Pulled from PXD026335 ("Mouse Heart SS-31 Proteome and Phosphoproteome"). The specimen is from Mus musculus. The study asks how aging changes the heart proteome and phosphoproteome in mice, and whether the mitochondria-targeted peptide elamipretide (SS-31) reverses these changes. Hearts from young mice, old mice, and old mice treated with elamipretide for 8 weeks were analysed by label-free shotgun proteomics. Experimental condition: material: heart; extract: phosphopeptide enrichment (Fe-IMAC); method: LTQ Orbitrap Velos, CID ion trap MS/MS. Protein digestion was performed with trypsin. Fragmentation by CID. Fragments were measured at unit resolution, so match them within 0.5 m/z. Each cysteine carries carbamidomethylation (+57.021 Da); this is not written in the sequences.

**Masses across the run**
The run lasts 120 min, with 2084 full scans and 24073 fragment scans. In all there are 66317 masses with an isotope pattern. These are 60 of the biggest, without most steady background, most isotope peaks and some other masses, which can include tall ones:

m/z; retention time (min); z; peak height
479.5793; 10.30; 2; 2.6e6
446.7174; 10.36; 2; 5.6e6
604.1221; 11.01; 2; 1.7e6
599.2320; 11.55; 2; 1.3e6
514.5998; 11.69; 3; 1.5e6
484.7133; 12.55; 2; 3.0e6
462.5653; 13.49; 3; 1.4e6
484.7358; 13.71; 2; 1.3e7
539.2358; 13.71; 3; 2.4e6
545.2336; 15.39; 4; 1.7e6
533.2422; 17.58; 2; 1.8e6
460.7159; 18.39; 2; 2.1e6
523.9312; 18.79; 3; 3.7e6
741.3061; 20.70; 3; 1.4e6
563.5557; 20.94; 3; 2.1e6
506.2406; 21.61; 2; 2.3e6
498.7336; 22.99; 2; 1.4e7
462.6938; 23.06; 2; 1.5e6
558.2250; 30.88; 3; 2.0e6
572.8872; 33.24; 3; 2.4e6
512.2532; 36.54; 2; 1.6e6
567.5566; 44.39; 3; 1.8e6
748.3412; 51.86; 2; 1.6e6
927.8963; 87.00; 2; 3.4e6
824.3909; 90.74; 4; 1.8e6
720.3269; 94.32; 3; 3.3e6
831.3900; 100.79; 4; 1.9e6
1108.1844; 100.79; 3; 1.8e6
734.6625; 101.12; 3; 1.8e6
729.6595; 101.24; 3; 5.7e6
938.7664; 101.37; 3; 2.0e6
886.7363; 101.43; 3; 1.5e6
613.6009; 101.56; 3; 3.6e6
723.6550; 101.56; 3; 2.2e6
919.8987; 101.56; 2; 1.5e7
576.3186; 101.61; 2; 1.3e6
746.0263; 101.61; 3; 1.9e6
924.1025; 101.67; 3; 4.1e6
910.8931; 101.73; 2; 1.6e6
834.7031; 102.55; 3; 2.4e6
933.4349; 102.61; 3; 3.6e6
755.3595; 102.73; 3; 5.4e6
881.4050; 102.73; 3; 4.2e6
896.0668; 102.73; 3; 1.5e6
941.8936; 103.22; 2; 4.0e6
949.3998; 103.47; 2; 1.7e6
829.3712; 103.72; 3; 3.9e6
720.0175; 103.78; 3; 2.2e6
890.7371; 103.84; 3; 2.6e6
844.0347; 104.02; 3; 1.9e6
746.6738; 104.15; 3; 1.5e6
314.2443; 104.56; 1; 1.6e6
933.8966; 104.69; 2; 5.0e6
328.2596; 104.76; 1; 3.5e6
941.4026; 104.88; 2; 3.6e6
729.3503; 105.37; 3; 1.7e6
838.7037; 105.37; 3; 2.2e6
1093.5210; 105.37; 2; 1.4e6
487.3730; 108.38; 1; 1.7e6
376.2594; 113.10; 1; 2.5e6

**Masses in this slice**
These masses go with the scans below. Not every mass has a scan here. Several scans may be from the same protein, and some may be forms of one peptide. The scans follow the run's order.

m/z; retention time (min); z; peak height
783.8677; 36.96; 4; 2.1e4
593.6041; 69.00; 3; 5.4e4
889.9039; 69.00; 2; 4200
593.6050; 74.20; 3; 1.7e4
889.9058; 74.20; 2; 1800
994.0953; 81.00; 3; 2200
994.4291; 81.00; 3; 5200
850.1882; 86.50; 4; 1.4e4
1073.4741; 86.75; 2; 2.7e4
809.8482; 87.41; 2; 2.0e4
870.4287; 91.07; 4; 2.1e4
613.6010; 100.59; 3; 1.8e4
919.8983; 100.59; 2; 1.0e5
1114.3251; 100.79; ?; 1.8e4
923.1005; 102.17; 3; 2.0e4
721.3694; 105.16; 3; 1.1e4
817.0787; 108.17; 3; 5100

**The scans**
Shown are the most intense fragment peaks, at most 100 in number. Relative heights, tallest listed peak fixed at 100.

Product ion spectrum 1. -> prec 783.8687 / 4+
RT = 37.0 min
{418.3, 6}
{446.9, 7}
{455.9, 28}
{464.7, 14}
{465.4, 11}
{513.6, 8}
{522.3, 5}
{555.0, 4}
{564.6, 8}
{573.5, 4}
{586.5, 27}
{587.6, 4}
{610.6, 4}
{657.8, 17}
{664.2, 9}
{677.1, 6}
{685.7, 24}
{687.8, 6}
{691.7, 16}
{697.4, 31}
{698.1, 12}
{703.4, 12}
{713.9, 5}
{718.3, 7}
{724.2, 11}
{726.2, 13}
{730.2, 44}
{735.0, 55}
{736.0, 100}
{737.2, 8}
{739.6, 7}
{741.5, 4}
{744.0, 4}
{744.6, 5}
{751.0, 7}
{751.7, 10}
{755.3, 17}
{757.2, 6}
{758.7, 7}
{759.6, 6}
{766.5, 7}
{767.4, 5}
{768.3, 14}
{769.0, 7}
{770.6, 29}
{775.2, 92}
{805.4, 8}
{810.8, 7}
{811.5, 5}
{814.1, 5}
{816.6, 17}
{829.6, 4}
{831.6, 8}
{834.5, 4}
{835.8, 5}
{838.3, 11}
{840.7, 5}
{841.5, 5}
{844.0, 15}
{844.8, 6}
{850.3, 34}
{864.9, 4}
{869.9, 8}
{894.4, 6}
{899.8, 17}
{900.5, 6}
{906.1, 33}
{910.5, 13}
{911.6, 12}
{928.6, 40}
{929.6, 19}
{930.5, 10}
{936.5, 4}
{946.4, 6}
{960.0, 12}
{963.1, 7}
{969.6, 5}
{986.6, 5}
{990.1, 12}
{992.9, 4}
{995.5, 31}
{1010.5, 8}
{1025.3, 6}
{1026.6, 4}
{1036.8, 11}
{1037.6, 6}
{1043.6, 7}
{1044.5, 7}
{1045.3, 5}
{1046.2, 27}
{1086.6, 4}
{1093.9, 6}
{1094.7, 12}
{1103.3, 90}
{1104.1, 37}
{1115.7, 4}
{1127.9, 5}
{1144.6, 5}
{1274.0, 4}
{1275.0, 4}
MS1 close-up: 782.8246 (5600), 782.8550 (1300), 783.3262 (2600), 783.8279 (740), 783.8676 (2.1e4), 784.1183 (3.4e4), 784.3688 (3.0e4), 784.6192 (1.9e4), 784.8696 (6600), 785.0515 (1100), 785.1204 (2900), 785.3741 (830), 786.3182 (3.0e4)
Best hit: NLVSHTHSSTS(ph)TKDLQTATDPSGTPAPSSK, probability 0.20 / NLVSHTHSS(ph)TSTKDLQTATDPSGTPAPSSK, probability 0.10 / NLVS(ph)HTHSSTSTKDLQTATDPSGTPAPSSK, probability 0.10 / NLVSHTHSSTST(ph)KDLQTATDPSGTPAPSSK, probability 0.10
The fragments leave the site open.
Source protein: Perilipin-4 (Plin4, O88492), if the peptide is right
Marked peaks (top candidate): 418.3 = y4, 586.5 = y6, 831.6 = y9, 928.6 = y10, 464.7 = y10++, 1043.6 = y11, 1144.6 = y12, 724.2 = y21+++, 697.4 = b19+++, 1103.3 = b20++, 736.0 = b20+++, 768.3 = b21+++, 906.1 = b26+++, 739.6 = b14-H3PO4++, 910.5 = b17-H3PO4++ or y10-H2O, 587.6 = y6 M+1, 929.6 = y10 M+1

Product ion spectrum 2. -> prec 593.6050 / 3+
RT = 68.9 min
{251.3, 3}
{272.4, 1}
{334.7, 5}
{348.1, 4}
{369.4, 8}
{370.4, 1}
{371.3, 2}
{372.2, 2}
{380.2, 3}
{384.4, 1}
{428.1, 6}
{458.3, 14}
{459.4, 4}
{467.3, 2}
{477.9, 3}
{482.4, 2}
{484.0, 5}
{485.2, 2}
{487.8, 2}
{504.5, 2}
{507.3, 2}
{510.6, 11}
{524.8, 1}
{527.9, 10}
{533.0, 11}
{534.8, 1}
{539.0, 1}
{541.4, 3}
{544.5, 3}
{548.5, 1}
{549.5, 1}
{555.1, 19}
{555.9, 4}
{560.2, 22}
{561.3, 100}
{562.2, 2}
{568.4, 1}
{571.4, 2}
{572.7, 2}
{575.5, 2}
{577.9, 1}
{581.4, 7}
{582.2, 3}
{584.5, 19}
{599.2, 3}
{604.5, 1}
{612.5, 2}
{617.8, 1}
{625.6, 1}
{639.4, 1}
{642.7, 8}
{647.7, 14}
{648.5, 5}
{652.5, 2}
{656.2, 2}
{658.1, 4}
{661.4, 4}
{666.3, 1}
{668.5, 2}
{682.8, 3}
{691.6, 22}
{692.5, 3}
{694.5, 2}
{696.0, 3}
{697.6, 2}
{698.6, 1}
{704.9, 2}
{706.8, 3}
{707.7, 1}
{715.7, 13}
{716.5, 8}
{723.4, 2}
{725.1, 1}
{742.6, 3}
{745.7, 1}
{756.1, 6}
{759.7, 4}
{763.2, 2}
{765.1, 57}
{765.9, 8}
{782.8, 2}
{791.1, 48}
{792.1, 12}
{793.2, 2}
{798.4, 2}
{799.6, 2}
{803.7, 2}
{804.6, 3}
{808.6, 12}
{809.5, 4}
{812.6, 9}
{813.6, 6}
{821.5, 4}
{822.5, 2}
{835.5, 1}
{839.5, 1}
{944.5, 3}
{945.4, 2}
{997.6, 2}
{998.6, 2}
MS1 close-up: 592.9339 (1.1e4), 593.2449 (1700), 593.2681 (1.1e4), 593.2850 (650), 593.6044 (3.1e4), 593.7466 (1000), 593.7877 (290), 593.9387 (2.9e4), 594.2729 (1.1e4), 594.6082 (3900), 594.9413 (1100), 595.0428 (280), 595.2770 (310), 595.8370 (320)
Best hit: YSFSDDTKS(ph)PLSVPR, probability 0.99
Source protein: Sorbin and SH3 domain-containing protein 1 (Sorbs1, Q62417)
Marked peaks: 458.3 = y4, 668.5 = y6, 533.0 = y9++, 647.7 = y11++, 691.6 = y12++, 765.1 = y13++, 510.6 = y13+++, 808.6 = y14++, 944.5 = b8, 661.4 = b11++, 704.9 = b12++, 369.4 = y7-H3PO4++, 484.0 = y9-H3PO4++, 541.4 = y10-H3PO4++, 380.2 = b3-H2O, 507.3 = b9-H3PO4++, 555.9 = b10-H3PO4++, 561.3 = precursor-H3PO4+++, 459.4 = y4 M+1

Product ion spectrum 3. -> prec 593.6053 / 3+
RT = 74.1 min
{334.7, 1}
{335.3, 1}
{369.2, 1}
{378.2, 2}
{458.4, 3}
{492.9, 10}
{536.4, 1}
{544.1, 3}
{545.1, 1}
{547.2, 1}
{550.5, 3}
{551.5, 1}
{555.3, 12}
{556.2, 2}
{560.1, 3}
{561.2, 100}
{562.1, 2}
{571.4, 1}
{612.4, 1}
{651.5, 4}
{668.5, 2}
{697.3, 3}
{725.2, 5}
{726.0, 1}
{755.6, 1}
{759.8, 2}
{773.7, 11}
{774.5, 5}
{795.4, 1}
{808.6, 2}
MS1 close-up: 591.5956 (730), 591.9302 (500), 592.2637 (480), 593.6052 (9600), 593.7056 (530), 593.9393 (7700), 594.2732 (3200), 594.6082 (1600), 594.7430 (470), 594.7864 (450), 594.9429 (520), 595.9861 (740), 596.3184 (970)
Best hit: YS(ph)FSDDTKSPLSVPR, probability 0.90 / YSFS(ph)DDTKSPLSVPR, probability 0.10
The fragments leave the site open.
Source protein: Sorbin and SH3 domain-containing protein 1 (Sorbs1, Q62417)
Marked peaks (top candidate): 458.4 = y4, 668.5 = y6, 492.9 = y9++, 550.5 = y10++, 725.2 = y13++, 697.3 = b6-H3PO4, 561.2 = precursor-H3PO4+++

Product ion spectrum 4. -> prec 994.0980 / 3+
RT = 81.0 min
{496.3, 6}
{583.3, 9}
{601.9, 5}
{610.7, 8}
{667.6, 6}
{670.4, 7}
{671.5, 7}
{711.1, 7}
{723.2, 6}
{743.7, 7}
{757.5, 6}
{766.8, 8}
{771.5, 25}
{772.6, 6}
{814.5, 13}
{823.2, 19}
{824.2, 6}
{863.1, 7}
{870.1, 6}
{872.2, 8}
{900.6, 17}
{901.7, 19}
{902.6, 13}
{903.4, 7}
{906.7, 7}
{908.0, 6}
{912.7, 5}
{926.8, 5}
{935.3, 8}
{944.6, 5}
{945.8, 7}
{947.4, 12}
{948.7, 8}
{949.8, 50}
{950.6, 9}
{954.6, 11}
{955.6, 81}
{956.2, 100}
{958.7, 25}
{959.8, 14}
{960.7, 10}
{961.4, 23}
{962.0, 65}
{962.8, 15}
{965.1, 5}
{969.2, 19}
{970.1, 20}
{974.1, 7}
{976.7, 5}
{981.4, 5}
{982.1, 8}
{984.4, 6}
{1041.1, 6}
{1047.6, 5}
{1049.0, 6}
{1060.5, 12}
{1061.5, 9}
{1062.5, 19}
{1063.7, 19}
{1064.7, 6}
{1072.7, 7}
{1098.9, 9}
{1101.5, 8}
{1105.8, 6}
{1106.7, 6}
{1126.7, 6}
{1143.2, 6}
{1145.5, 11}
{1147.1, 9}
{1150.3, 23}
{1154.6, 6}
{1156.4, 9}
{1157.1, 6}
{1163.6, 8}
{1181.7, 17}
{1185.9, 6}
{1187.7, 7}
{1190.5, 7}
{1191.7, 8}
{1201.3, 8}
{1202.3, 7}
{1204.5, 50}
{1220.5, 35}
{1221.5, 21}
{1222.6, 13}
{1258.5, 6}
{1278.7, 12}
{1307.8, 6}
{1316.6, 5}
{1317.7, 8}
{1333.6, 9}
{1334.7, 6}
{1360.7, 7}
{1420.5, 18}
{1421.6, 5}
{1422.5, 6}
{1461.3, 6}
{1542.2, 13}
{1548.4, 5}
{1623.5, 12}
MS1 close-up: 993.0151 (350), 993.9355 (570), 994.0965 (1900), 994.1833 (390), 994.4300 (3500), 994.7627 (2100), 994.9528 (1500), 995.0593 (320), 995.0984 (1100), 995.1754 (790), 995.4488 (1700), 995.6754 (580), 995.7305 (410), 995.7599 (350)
Best hit: ATNHGVGQAILTS(ph)TESLCCETSSFSDK, probability 0.70 / ATNHGVGQAILTST(ph)ESLCCETSSFSDK, probability 0.15 / ATNHGVGQAILTSTES(ph)LCCETSSFSDK, probability 0.05 / ATNHGVGQAILT(ph)STESLCCETSSFSDK, probability 0.05
The fragments leave the site open.
Source protein: Perilipin-4 (Plin4, O88492)
Marked peaks (top candidate): 496.3 = y4, 583.3 = y5, 670.4 = y6, 771.5 = y7, 1060.5 = y9, 1220.5 = y10, 610.7 = y10++, 1333.6 = y11, 1420.5 = y12, 1201.3 = y21++, 949.8 = b10, 1062.5 = b11, 1041.1 = b19++, 1105.8 = b20++, 1156.4 = b21++, 872.2 = b17-H2O++, 1147.1 = b21-H2O++, 900.6 = y8 or y15-H2O++, 772.6 = y7 M+1, 950.6 = b10 M+1, 1061.5 = y9 M+1, 1221.5 = y10 M+1, 1334.7 = y11 M+1, 1421.6 = y12 M+1

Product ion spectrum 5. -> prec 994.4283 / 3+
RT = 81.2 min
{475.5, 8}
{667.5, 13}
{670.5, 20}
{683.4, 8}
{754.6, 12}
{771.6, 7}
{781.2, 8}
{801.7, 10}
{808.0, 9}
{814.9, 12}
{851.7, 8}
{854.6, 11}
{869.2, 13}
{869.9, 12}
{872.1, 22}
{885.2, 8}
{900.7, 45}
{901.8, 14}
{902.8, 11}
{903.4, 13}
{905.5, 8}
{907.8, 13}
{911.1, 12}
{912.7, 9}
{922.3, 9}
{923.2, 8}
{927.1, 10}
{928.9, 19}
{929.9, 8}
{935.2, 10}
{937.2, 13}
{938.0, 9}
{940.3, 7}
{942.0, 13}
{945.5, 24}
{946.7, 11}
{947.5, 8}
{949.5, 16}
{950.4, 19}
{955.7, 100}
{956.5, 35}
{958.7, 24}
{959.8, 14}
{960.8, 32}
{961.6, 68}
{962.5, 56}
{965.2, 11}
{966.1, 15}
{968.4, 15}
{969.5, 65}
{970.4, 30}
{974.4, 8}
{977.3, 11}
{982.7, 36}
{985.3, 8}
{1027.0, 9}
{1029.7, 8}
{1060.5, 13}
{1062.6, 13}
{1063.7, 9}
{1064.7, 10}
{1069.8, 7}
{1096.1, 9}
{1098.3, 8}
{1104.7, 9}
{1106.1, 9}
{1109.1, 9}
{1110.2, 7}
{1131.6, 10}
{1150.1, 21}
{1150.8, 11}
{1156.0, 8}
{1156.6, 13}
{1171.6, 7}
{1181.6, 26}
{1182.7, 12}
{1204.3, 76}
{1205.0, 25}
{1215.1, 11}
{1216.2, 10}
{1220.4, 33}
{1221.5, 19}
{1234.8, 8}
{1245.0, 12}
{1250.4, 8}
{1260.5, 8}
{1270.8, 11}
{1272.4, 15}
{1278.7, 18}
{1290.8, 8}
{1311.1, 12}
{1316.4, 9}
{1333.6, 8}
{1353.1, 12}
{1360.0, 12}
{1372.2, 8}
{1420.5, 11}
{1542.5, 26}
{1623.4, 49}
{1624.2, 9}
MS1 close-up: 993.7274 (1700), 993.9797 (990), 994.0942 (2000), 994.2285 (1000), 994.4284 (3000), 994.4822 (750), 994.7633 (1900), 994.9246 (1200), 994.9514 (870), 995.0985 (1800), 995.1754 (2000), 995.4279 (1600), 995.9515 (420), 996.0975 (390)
Best hit: ATNHGVGQAILT(ph)STESLCCETSSFSDK isolated at M+1, probability 0.40 / ATNHGVGQAILTS(ph)TESLCCETSSFSDK isolated at M+1, probability 0.30 / ATNHGVGQAILTST(ph)ESLCCETSSFSDK isolated at M+1, probability 0.15 / ATNHGVGQAILTSTES(ph)LCCETSSFSDK isolated at M+1, probability 0.10
The fragments leave the site open.
Source protein: Perilipin-4 (Plin4, O88492)
Marked peaks (top candidate): 670.5 = y6, 771.6 = y7, 900.7 = y8, 1060.5 = y9, 1220.4 = y10, 1333.6 = y11, 1420.5 = y12, 949.5 = b10, 475.5 = b10++, 1062.6 = b11, 781.2 = b15++, 911.1 = y16-H3PO4++, 1150.8 = b22-H3PO4++, 667.5 = b14-H3PO4++ or y11++, 961.6 = precursor-H3PO4+++, 901.8 = y8 M+1, 1063.7 = b11 M+1, 1221.5 = y10 M+1

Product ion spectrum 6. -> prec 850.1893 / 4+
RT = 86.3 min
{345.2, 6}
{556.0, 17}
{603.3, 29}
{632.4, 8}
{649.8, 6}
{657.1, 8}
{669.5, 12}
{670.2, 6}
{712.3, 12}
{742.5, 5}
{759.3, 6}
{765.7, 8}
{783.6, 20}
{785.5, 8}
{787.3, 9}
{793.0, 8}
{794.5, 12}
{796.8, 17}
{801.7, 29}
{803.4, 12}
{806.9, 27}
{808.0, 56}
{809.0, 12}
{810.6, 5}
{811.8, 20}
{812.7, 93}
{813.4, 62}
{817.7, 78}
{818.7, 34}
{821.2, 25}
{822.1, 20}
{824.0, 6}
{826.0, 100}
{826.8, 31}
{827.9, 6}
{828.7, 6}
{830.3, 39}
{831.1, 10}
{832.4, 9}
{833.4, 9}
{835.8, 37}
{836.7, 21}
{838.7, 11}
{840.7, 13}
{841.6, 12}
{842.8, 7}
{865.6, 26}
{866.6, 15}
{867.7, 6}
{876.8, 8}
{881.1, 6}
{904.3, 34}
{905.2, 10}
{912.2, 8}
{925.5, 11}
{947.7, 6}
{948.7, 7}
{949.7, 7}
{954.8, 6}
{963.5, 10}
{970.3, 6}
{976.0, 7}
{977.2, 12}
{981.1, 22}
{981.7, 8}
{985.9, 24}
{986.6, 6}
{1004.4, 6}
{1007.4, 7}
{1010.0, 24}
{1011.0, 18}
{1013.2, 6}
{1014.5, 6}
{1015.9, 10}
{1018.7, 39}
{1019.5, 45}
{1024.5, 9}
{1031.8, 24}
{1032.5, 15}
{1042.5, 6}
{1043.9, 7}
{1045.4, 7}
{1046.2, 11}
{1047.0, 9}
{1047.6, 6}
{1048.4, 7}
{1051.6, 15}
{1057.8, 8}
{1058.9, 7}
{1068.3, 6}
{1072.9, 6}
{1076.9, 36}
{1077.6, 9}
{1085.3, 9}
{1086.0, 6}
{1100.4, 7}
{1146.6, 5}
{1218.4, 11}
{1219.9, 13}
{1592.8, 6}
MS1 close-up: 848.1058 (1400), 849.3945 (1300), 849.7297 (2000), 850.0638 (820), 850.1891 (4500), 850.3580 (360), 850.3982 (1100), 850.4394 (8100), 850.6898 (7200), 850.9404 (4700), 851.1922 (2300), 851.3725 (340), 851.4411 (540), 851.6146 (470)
Best hit: VASLS(ph)PARTPPASLYHGYLPENGVLRPEPTK, probability 0.70 / VAS(ph)LSPARTPPASLYHGYLPENGVLRPEPTK, probability 0.15 / VASLSPART(ph)PPASLYHGYLPENGVLRPEPTK, probability 0.05
The fragments leave the site open.
Source protein: Synaptopodin (Synpo, Q8CC35)
Marked peaks (top candidate): 345.2 = y3, 840.7 = y7, 556.0 = y10++, 835.8 = y15++, 904.3 = y16++, 603.3 = y16+++, 1218.4 = y22++, 812.7 = y22+++, 1010.0 = y27+++, 1047.6 = y28+++, 1076.9 = y29+++, 1100.4 = y30+++, 963.5 = b9, 796.8 = b15++, 1031.8 = b19++, 801.7 = b22+++, 1018.7 = b28+++, 1032.5 = a10, 985.9 = y17++ or b28-H3PO4+++, 826.0 = precursor-H3PO4++++

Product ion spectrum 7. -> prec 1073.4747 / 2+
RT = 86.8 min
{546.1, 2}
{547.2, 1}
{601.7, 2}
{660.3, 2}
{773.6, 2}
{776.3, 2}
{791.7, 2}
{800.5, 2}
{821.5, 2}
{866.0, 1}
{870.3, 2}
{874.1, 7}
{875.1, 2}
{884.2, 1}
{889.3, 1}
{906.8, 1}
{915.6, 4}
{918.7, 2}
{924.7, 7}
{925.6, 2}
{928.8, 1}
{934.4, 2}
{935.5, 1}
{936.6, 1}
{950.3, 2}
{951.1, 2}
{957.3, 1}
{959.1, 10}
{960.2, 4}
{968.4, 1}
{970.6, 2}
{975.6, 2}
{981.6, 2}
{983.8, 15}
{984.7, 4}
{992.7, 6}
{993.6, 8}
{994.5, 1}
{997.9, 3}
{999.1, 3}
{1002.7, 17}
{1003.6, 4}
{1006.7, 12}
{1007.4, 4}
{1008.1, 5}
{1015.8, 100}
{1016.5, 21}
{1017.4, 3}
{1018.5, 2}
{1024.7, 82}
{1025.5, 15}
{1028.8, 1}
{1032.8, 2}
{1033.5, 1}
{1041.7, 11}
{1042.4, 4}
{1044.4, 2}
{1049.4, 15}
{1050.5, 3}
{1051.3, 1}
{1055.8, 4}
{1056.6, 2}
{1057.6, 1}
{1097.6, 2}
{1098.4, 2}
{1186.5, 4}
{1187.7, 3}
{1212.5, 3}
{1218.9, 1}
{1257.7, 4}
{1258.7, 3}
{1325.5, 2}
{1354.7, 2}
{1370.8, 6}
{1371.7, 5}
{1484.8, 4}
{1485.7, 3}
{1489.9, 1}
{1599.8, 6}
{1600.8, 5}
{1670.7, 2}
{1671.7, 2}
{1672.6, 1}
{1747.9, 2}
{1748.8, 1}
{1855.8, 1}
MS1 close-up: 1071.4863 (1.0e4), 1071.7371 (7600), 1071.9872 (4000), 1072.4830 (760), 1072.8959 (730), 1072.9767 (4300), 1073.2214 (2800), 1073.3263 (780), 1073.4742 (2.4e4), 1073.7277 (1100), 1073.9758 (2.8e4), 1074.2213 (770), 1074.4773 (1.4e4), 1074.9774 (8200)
Best hit: YKAISEELDHALNDM(ox)TS(ph)I, probability 0.65 / YKAISEELDHALNDM(ox)T(ph)SI, probability 0.35
The fragments leave the site open.
Source protein: Tropomyosin alpha-1 chain (Tpm1, P58771)
Marked peaks (top candidate): 776.3 = y6, 1097.6 = y9, 1212.5 = y10, 821.5 = b7, 1049.4 = b9, 1186.5 = b10, 1257.7 = b11, 1370.8 = b12, 1484.8 = b13, 1599.8 = b14, 1485.7 = y13-H3PO4, 959.1 = b17-H3PO4++, 1024.7 = precursor-H3PO4++, 1050.5 = b9 M+1, 1098.4 = y9 M+1, 1187.7 = b10 M+1, 1258.7 = b11 M+1, 1371.7 = b12 M+1, 1600.8 = b14 M+1

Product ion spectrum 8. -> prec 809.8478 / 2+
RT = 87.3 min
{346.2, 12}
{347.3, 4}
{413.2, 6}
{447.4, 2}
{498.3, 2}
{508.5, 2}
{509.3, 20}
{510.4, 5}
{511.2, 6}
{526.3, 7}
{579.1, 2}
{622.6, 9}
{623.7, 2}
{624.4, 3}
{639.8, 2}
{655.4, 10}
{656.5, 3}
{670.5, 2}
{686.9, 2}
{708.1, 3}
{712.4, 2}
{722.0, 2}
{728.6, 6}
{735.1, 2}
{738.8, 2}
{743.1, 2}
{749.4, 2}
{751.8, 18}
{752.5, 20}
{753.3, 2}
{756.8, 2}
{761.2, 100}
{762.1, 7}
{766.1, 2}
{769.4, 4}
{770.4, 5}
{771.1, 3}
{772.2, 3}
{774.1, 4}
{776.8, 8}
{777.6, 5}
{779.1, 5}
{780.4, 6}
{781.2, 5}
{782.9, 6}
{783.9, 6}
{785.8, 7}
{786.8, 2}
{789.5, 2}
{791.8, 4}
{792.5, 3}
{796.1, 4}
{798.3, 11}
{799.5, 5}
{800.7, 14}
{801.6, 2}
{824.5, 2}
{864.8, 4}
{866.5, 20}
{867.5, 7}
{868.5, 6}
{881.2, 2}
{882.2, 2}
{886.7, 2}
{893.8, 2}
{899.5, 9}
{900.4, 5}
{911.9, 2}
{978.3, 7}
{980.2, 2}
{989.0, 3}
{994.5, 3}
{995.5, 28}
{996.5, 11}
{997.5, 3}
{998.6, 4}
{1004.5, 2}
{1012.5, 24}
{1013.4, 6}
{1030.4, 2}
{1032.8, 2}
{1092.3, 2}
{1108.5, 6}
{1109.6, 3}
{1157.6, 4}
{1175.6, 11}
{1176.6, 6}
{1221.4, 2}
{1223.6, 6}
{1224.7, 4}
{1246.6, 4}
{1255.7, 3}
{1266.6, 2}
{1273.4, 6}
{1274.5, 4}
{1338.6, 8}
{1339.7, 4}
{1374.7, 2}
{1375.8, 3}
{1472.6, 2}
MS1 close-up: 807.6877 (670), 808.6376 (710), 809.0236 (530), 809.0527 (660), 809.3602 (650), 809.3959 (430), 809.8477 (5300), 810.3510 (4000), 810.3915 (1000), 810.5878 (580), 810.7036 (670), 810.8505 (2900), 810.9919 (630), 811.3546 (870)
Best hit: S(ph)IDDLEDELYAQK, probability 0.99
Source protein: Tropomyosin alpha-1 chain (Tpm1, P58771)
Marked peaks: 346.2 = y3, 509.3 = y4, 622.6 = y5, 866.5 = y7, 995.5 = y8, 1108.5 = y9, 1223.6 = y10, 1338.6 = y11, 511.2 = b4, 624.4 = b5, 753.3 = b6, 1472.6 = b12, 413.2 = b4-H3PO4, 526.3 = b5-H3PO4, 655.4 = b6-H3PO4, 770.4 = b7-H3PO4, 899.5 = b8-H3PO4, 1012.5 = b9-H3PO4, 1175.6 = b10-H3PO4, 1255.7 = b10-H2O, 1246.6 = b11-H3PO4, 1374.7 = b12-H3PO4, 761.2 = precursor-H3PO4++, 800.7 = precursor-H2O++, 510.4 = y4 M+1, 623.7 = y5 M+1, 656.5 = b6-H3PO4 M+1, 867.5 = y7 M+1, 900.4 = b8-H3PO4 M+1, 996.5 = y8 M+1, 1013.4 = b9-H3PO4 M+1, 1109.6 = y9 M+1, 1176.6 = b10-H3PO4 M+1, 1224.7 = y10 M+1, 1339.7 = y11 M+1

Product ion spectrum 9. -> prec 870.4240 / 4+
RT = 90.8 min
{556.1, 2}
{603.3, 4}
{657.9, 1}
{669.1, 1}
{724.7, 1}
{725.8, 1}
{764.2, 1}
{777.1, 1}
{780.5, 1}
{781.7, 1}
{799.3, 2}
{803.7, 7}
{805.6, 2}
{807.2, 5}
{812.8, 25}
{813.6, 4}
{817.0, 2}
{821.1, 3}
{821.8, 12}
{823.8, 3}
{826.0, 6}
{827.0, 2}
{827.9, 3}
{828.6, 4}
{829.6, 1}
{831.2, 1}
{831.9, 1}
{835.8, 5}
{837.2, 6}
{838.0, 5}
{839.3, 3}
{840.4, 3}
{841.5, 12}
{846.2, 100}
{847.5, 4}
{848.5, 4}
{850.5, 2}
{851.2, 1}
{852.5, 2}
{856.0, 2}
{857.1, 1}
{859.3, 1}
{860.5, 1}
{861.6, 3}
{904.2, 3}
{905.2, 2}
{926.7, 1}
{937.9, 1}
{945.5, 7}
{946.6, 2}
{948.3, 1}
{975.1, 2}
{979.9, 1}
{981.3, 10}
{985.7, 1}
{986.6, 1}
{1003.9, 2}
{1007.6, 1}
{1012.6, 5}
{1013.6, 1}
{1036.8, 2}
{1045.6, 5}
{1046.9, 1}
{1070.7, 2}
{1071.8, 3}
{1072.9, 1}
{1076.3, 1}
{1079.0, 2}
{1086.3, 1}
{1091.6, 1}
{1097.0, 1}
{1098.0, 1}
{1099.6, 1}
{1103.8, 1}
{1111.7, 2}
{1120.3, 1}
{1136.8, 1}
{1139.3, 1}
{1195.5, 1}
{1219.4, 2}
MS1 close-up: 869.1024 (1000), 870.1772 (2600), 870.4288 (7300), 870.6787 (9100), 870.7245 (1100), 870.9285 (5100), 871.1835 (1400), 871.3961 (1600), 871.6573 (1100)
Best hit: VAS(ph)LSPARTPPAS(ph)LYHGYLPEN(deam)GVLRPEPTK, probability 0.45
Source protein: Synaptopodin (Synpo, Q8CC35), if the peptide is right
Marked peaks: 981.3 = y26+++, 945.5 = b9-H2O, 856.0 = b16-H3PO4++, 841.5 = b23-H2O+++, 846.2 = precursor-H3PO4++++, 946.6 = b9-H2O M+1

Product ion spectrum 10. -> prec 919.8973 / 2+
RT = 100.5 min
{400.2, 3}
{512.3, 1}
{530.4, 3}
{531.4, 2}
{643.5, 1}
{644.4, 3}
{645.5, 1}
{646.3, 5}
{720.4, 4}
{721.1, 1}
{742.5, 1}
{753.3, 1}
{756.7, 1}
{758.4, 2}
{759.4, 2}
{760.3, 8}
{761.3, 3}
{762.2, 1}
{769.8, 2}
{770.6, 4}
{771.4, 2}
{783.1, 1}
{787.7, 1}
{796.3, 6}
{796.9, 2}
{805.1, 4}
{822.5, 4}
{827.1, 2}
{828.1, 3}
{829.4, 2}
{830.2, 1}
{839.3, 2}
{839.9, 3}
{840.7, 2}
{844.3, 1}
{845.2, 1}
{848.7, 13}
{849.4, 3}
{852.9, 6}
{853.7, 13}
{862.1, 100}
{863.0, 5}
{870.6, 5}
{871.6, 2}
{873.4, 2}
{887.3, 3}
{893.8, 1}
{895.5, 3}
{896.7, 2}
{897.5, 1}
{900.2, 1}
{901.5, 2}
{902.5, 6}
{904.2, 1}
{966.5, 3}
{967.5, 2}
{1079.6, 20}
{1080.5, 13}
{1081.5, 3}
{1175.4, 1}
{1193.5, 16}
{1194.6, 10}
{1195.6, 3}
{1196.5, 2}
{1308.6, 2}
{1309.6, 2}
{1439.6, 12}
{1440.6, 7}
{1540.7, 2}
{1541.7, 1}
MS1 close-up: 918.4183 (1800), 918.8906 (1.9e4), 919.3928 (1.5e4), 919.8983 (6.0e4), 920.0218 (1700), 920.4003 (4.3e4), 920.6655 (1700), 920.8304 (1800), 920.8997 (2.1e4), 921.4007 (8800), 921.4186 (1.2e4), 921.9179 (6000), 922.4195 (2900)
Best hit: AISEELDHALNDMTS(ph)I, probability 0.95 / AISEELDHALNDMT(ph)SI, probability 0.05
The fragments leave the site open.
Source protein: Tropomyosin alpha-1 chain (Tpm1, P58771)
Marked peaks (top candidate): 400.2 = y3, 646.3 = y5, 760.3 = y6, 873.4 = y7, 828.1 = y14++, 530.4 = b5, 758.4 = b7, 895.5 = b8, 966.5 = b9, 1079.6 = b10, 1193.5 = b11, 1308.6 = b12, 1439.6 = b13, 1540.7 = b14, 761.3 = y6 M+1, 896.7 = b8 M+1, 967.5 = b9 M+1, 1080.5 = b10 M+1, 1194.6 = b11 M+1, 1440.6 = b13 M+1, 1541.7 = b14 M+1

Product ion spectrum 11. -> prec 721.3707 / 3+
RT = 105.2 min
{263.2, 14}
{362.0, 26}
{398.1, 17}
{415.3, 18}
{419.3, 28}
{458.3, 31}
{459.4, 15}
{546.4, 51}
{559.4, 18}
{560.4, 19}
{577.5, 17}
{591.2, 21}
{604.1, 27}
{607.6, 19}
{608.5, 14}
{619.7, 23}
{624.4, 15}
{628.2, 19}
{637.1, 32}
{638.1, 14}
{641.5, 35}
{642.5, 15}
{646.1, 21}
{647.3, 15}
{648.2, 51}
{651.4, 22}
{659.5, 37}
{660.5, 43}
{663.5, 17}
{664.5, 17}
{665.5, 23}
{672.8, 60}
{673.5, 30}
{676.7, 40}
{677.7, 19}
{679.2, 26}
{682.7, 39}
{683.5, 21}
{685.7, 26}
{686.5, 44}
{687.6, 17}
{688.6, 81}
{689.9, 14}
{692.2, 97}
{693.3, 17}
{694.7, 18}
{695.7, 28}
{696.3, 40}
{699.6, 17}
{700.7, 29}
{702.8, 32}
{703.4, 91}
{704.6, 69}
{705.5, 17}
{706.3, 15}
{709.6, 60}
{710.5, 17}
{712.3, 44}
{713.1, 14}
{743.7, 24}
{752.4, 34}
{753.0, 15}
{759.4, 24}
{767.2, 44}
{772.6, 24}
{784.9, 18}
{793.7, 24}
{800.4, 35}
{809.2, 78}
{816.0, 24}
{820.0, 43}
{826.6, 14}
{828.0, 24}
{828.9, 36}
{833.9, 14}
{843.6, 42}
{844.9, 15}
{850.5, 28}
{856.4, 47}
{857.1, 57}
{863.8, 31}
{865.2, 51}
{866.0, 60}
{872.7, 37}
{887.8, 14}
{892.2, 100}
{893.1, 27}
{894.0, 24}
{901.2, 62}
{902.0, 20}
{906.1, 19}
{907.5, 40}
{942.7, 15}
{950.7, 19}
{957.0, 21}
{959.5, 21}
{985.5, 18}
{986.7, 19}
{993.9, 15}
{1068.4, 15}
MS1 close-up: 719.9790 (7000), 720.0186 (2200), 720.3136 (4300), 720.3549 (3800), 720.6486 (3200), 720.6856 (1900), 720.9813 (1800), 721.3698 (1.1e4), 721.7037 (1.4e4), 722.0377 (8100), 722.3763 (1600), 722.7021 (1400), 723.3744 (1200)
Best hit: (fo)-YAVGSACIGGGQGIALIIQNTA, probability 0.35
Source protein: 3-ketoacyl-CoA thiolase, mitochondrial (Acaa2, Q8BWT1), if the peptide is right
Marked peaks: 546.4 = y5, 659.5 = y6, 772.6 = y7, 843.6 = y8, 263.2 = b2, 419.3 = b4, 577.5 = b6, 850.5 = b8, 907.5 = b9, 604.1 = b13++, 660.5 = b14++, 752.4 = b16++, 809.2 = b17++, 986.7 = b20++, 415.3 = y4-H2O, 559.4 = b6-H2O

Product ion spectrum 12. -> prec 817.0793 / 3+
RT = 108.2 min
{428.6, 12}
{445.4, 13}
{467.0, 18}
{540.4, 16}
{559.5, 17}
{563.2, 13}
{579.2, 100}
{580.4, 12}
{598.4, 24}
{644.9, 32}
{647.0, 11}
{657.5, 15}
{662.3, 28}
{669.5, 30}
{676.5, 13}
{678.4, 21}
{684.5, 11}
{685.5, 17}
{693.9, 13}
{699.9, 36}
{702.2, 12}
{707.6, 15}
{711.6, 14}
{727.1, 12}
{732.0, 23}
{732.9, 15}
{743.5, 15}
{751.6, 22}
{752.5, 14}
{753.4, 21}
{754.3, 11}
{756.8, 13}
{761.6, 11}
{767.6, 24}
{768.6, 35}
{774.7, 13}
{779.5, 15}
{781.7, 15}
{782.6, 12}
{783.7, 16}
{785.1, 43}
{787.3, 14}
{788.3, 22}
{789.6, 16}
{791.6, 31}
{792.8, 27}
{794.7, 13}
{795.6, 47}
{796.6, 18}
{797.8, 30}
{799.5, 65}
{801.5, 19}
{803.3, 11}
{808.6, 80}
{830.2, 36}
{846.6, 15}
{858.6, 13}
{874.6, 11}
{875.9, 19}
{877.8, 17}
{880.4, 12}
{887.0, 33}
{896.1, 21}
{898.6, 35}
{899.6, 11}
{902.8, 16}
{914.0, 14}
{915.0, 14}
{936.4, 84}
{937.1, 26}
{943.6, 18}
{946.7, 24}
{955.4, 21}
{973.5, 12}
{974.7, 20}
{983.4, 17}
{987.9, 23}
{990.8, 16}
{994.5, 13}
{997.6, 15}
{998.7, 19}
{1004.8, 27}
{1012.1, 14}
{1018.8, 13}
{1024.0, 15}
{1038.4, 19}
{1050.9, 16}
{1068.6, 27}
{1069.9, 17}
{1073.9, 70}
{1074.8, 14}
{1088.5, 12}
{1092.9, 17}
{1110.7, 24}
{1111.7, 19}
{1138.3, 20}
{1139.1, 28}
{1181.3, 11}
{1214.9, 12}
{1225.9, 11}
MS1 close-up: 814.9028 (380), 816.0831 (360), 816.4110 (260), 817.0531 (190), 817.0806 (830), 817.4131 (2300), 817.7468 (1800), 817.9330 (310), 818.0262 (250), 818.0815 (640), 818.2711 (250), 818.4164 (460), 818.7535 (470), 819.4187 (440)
Best hit: no reliable match

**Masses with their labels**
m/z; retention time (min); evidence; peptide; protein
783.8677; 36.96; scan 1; NLVSHTHSSTS(ph)TKDLQTATDPSGTPAPSSK (only a guess); Plin4, if the peptide is right
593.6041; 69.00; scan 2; YSFSDDTKS(ph)PLSVPR; Sorbs1
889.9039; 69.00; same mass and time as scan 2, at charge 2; YSFSDDTKS(ph)PLSVPR; Sorbs1
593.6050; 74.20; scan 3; YS(ph)FSDDTKSPLSVPR (site uncertain); Sorbs1
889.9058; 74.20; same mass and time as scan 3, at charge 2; YS(ph)FSDDTKSPLSVPR (site uncertain); Sorbs1
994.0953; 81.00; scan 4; ATNHGVGQAILTS(ph)TESLCCETSSFSDK (site uncertain); Plin4
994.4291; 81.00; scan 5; ATNHGVGQAILT(ph)STESLCCETSSFSDK isolated at M+1 (site uncertain); Plin4
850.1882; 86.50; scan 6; VASLS(ph)PARTPPASLYHGYLPENGVLRPEPTK (site uncertain); Synpo
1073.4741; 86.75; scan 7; YKAISEELDHALNDM(ox)TS(ph)I (site uncertain); Tpm1
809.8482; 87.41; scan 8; S(ph)IDDLEDELYAQK; Tpm1
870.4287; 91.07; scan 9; VAS(ph)LSPARTPPAS(ph)LYHGYLPEN(deam)GVLRPEPTK (only a guess); Synpo, if the peptide is right
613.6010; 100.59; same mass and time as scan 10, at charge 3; AISEELDHALNDMTS(ph)I (site uncertain); Tpm1
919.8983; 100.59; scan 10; AISEELDHALNDMTS(ph)I (site uncertain); Tpm1
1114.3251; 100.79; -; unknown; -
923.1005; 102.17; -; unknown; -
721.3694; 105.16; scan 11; (fo)-YAVGSACIGGGQGIALIIQNTA (only a guess); Acaa2, if the peptide is right
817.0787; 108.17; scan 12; unknown; -

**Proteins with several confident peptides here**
- Scans 7, 8 and 10: 3 peptides of Tropomyosin alpha-1 chain (Tpm1, P58771). These scans cover residues 252-264 and 267-284 of its 284 residues.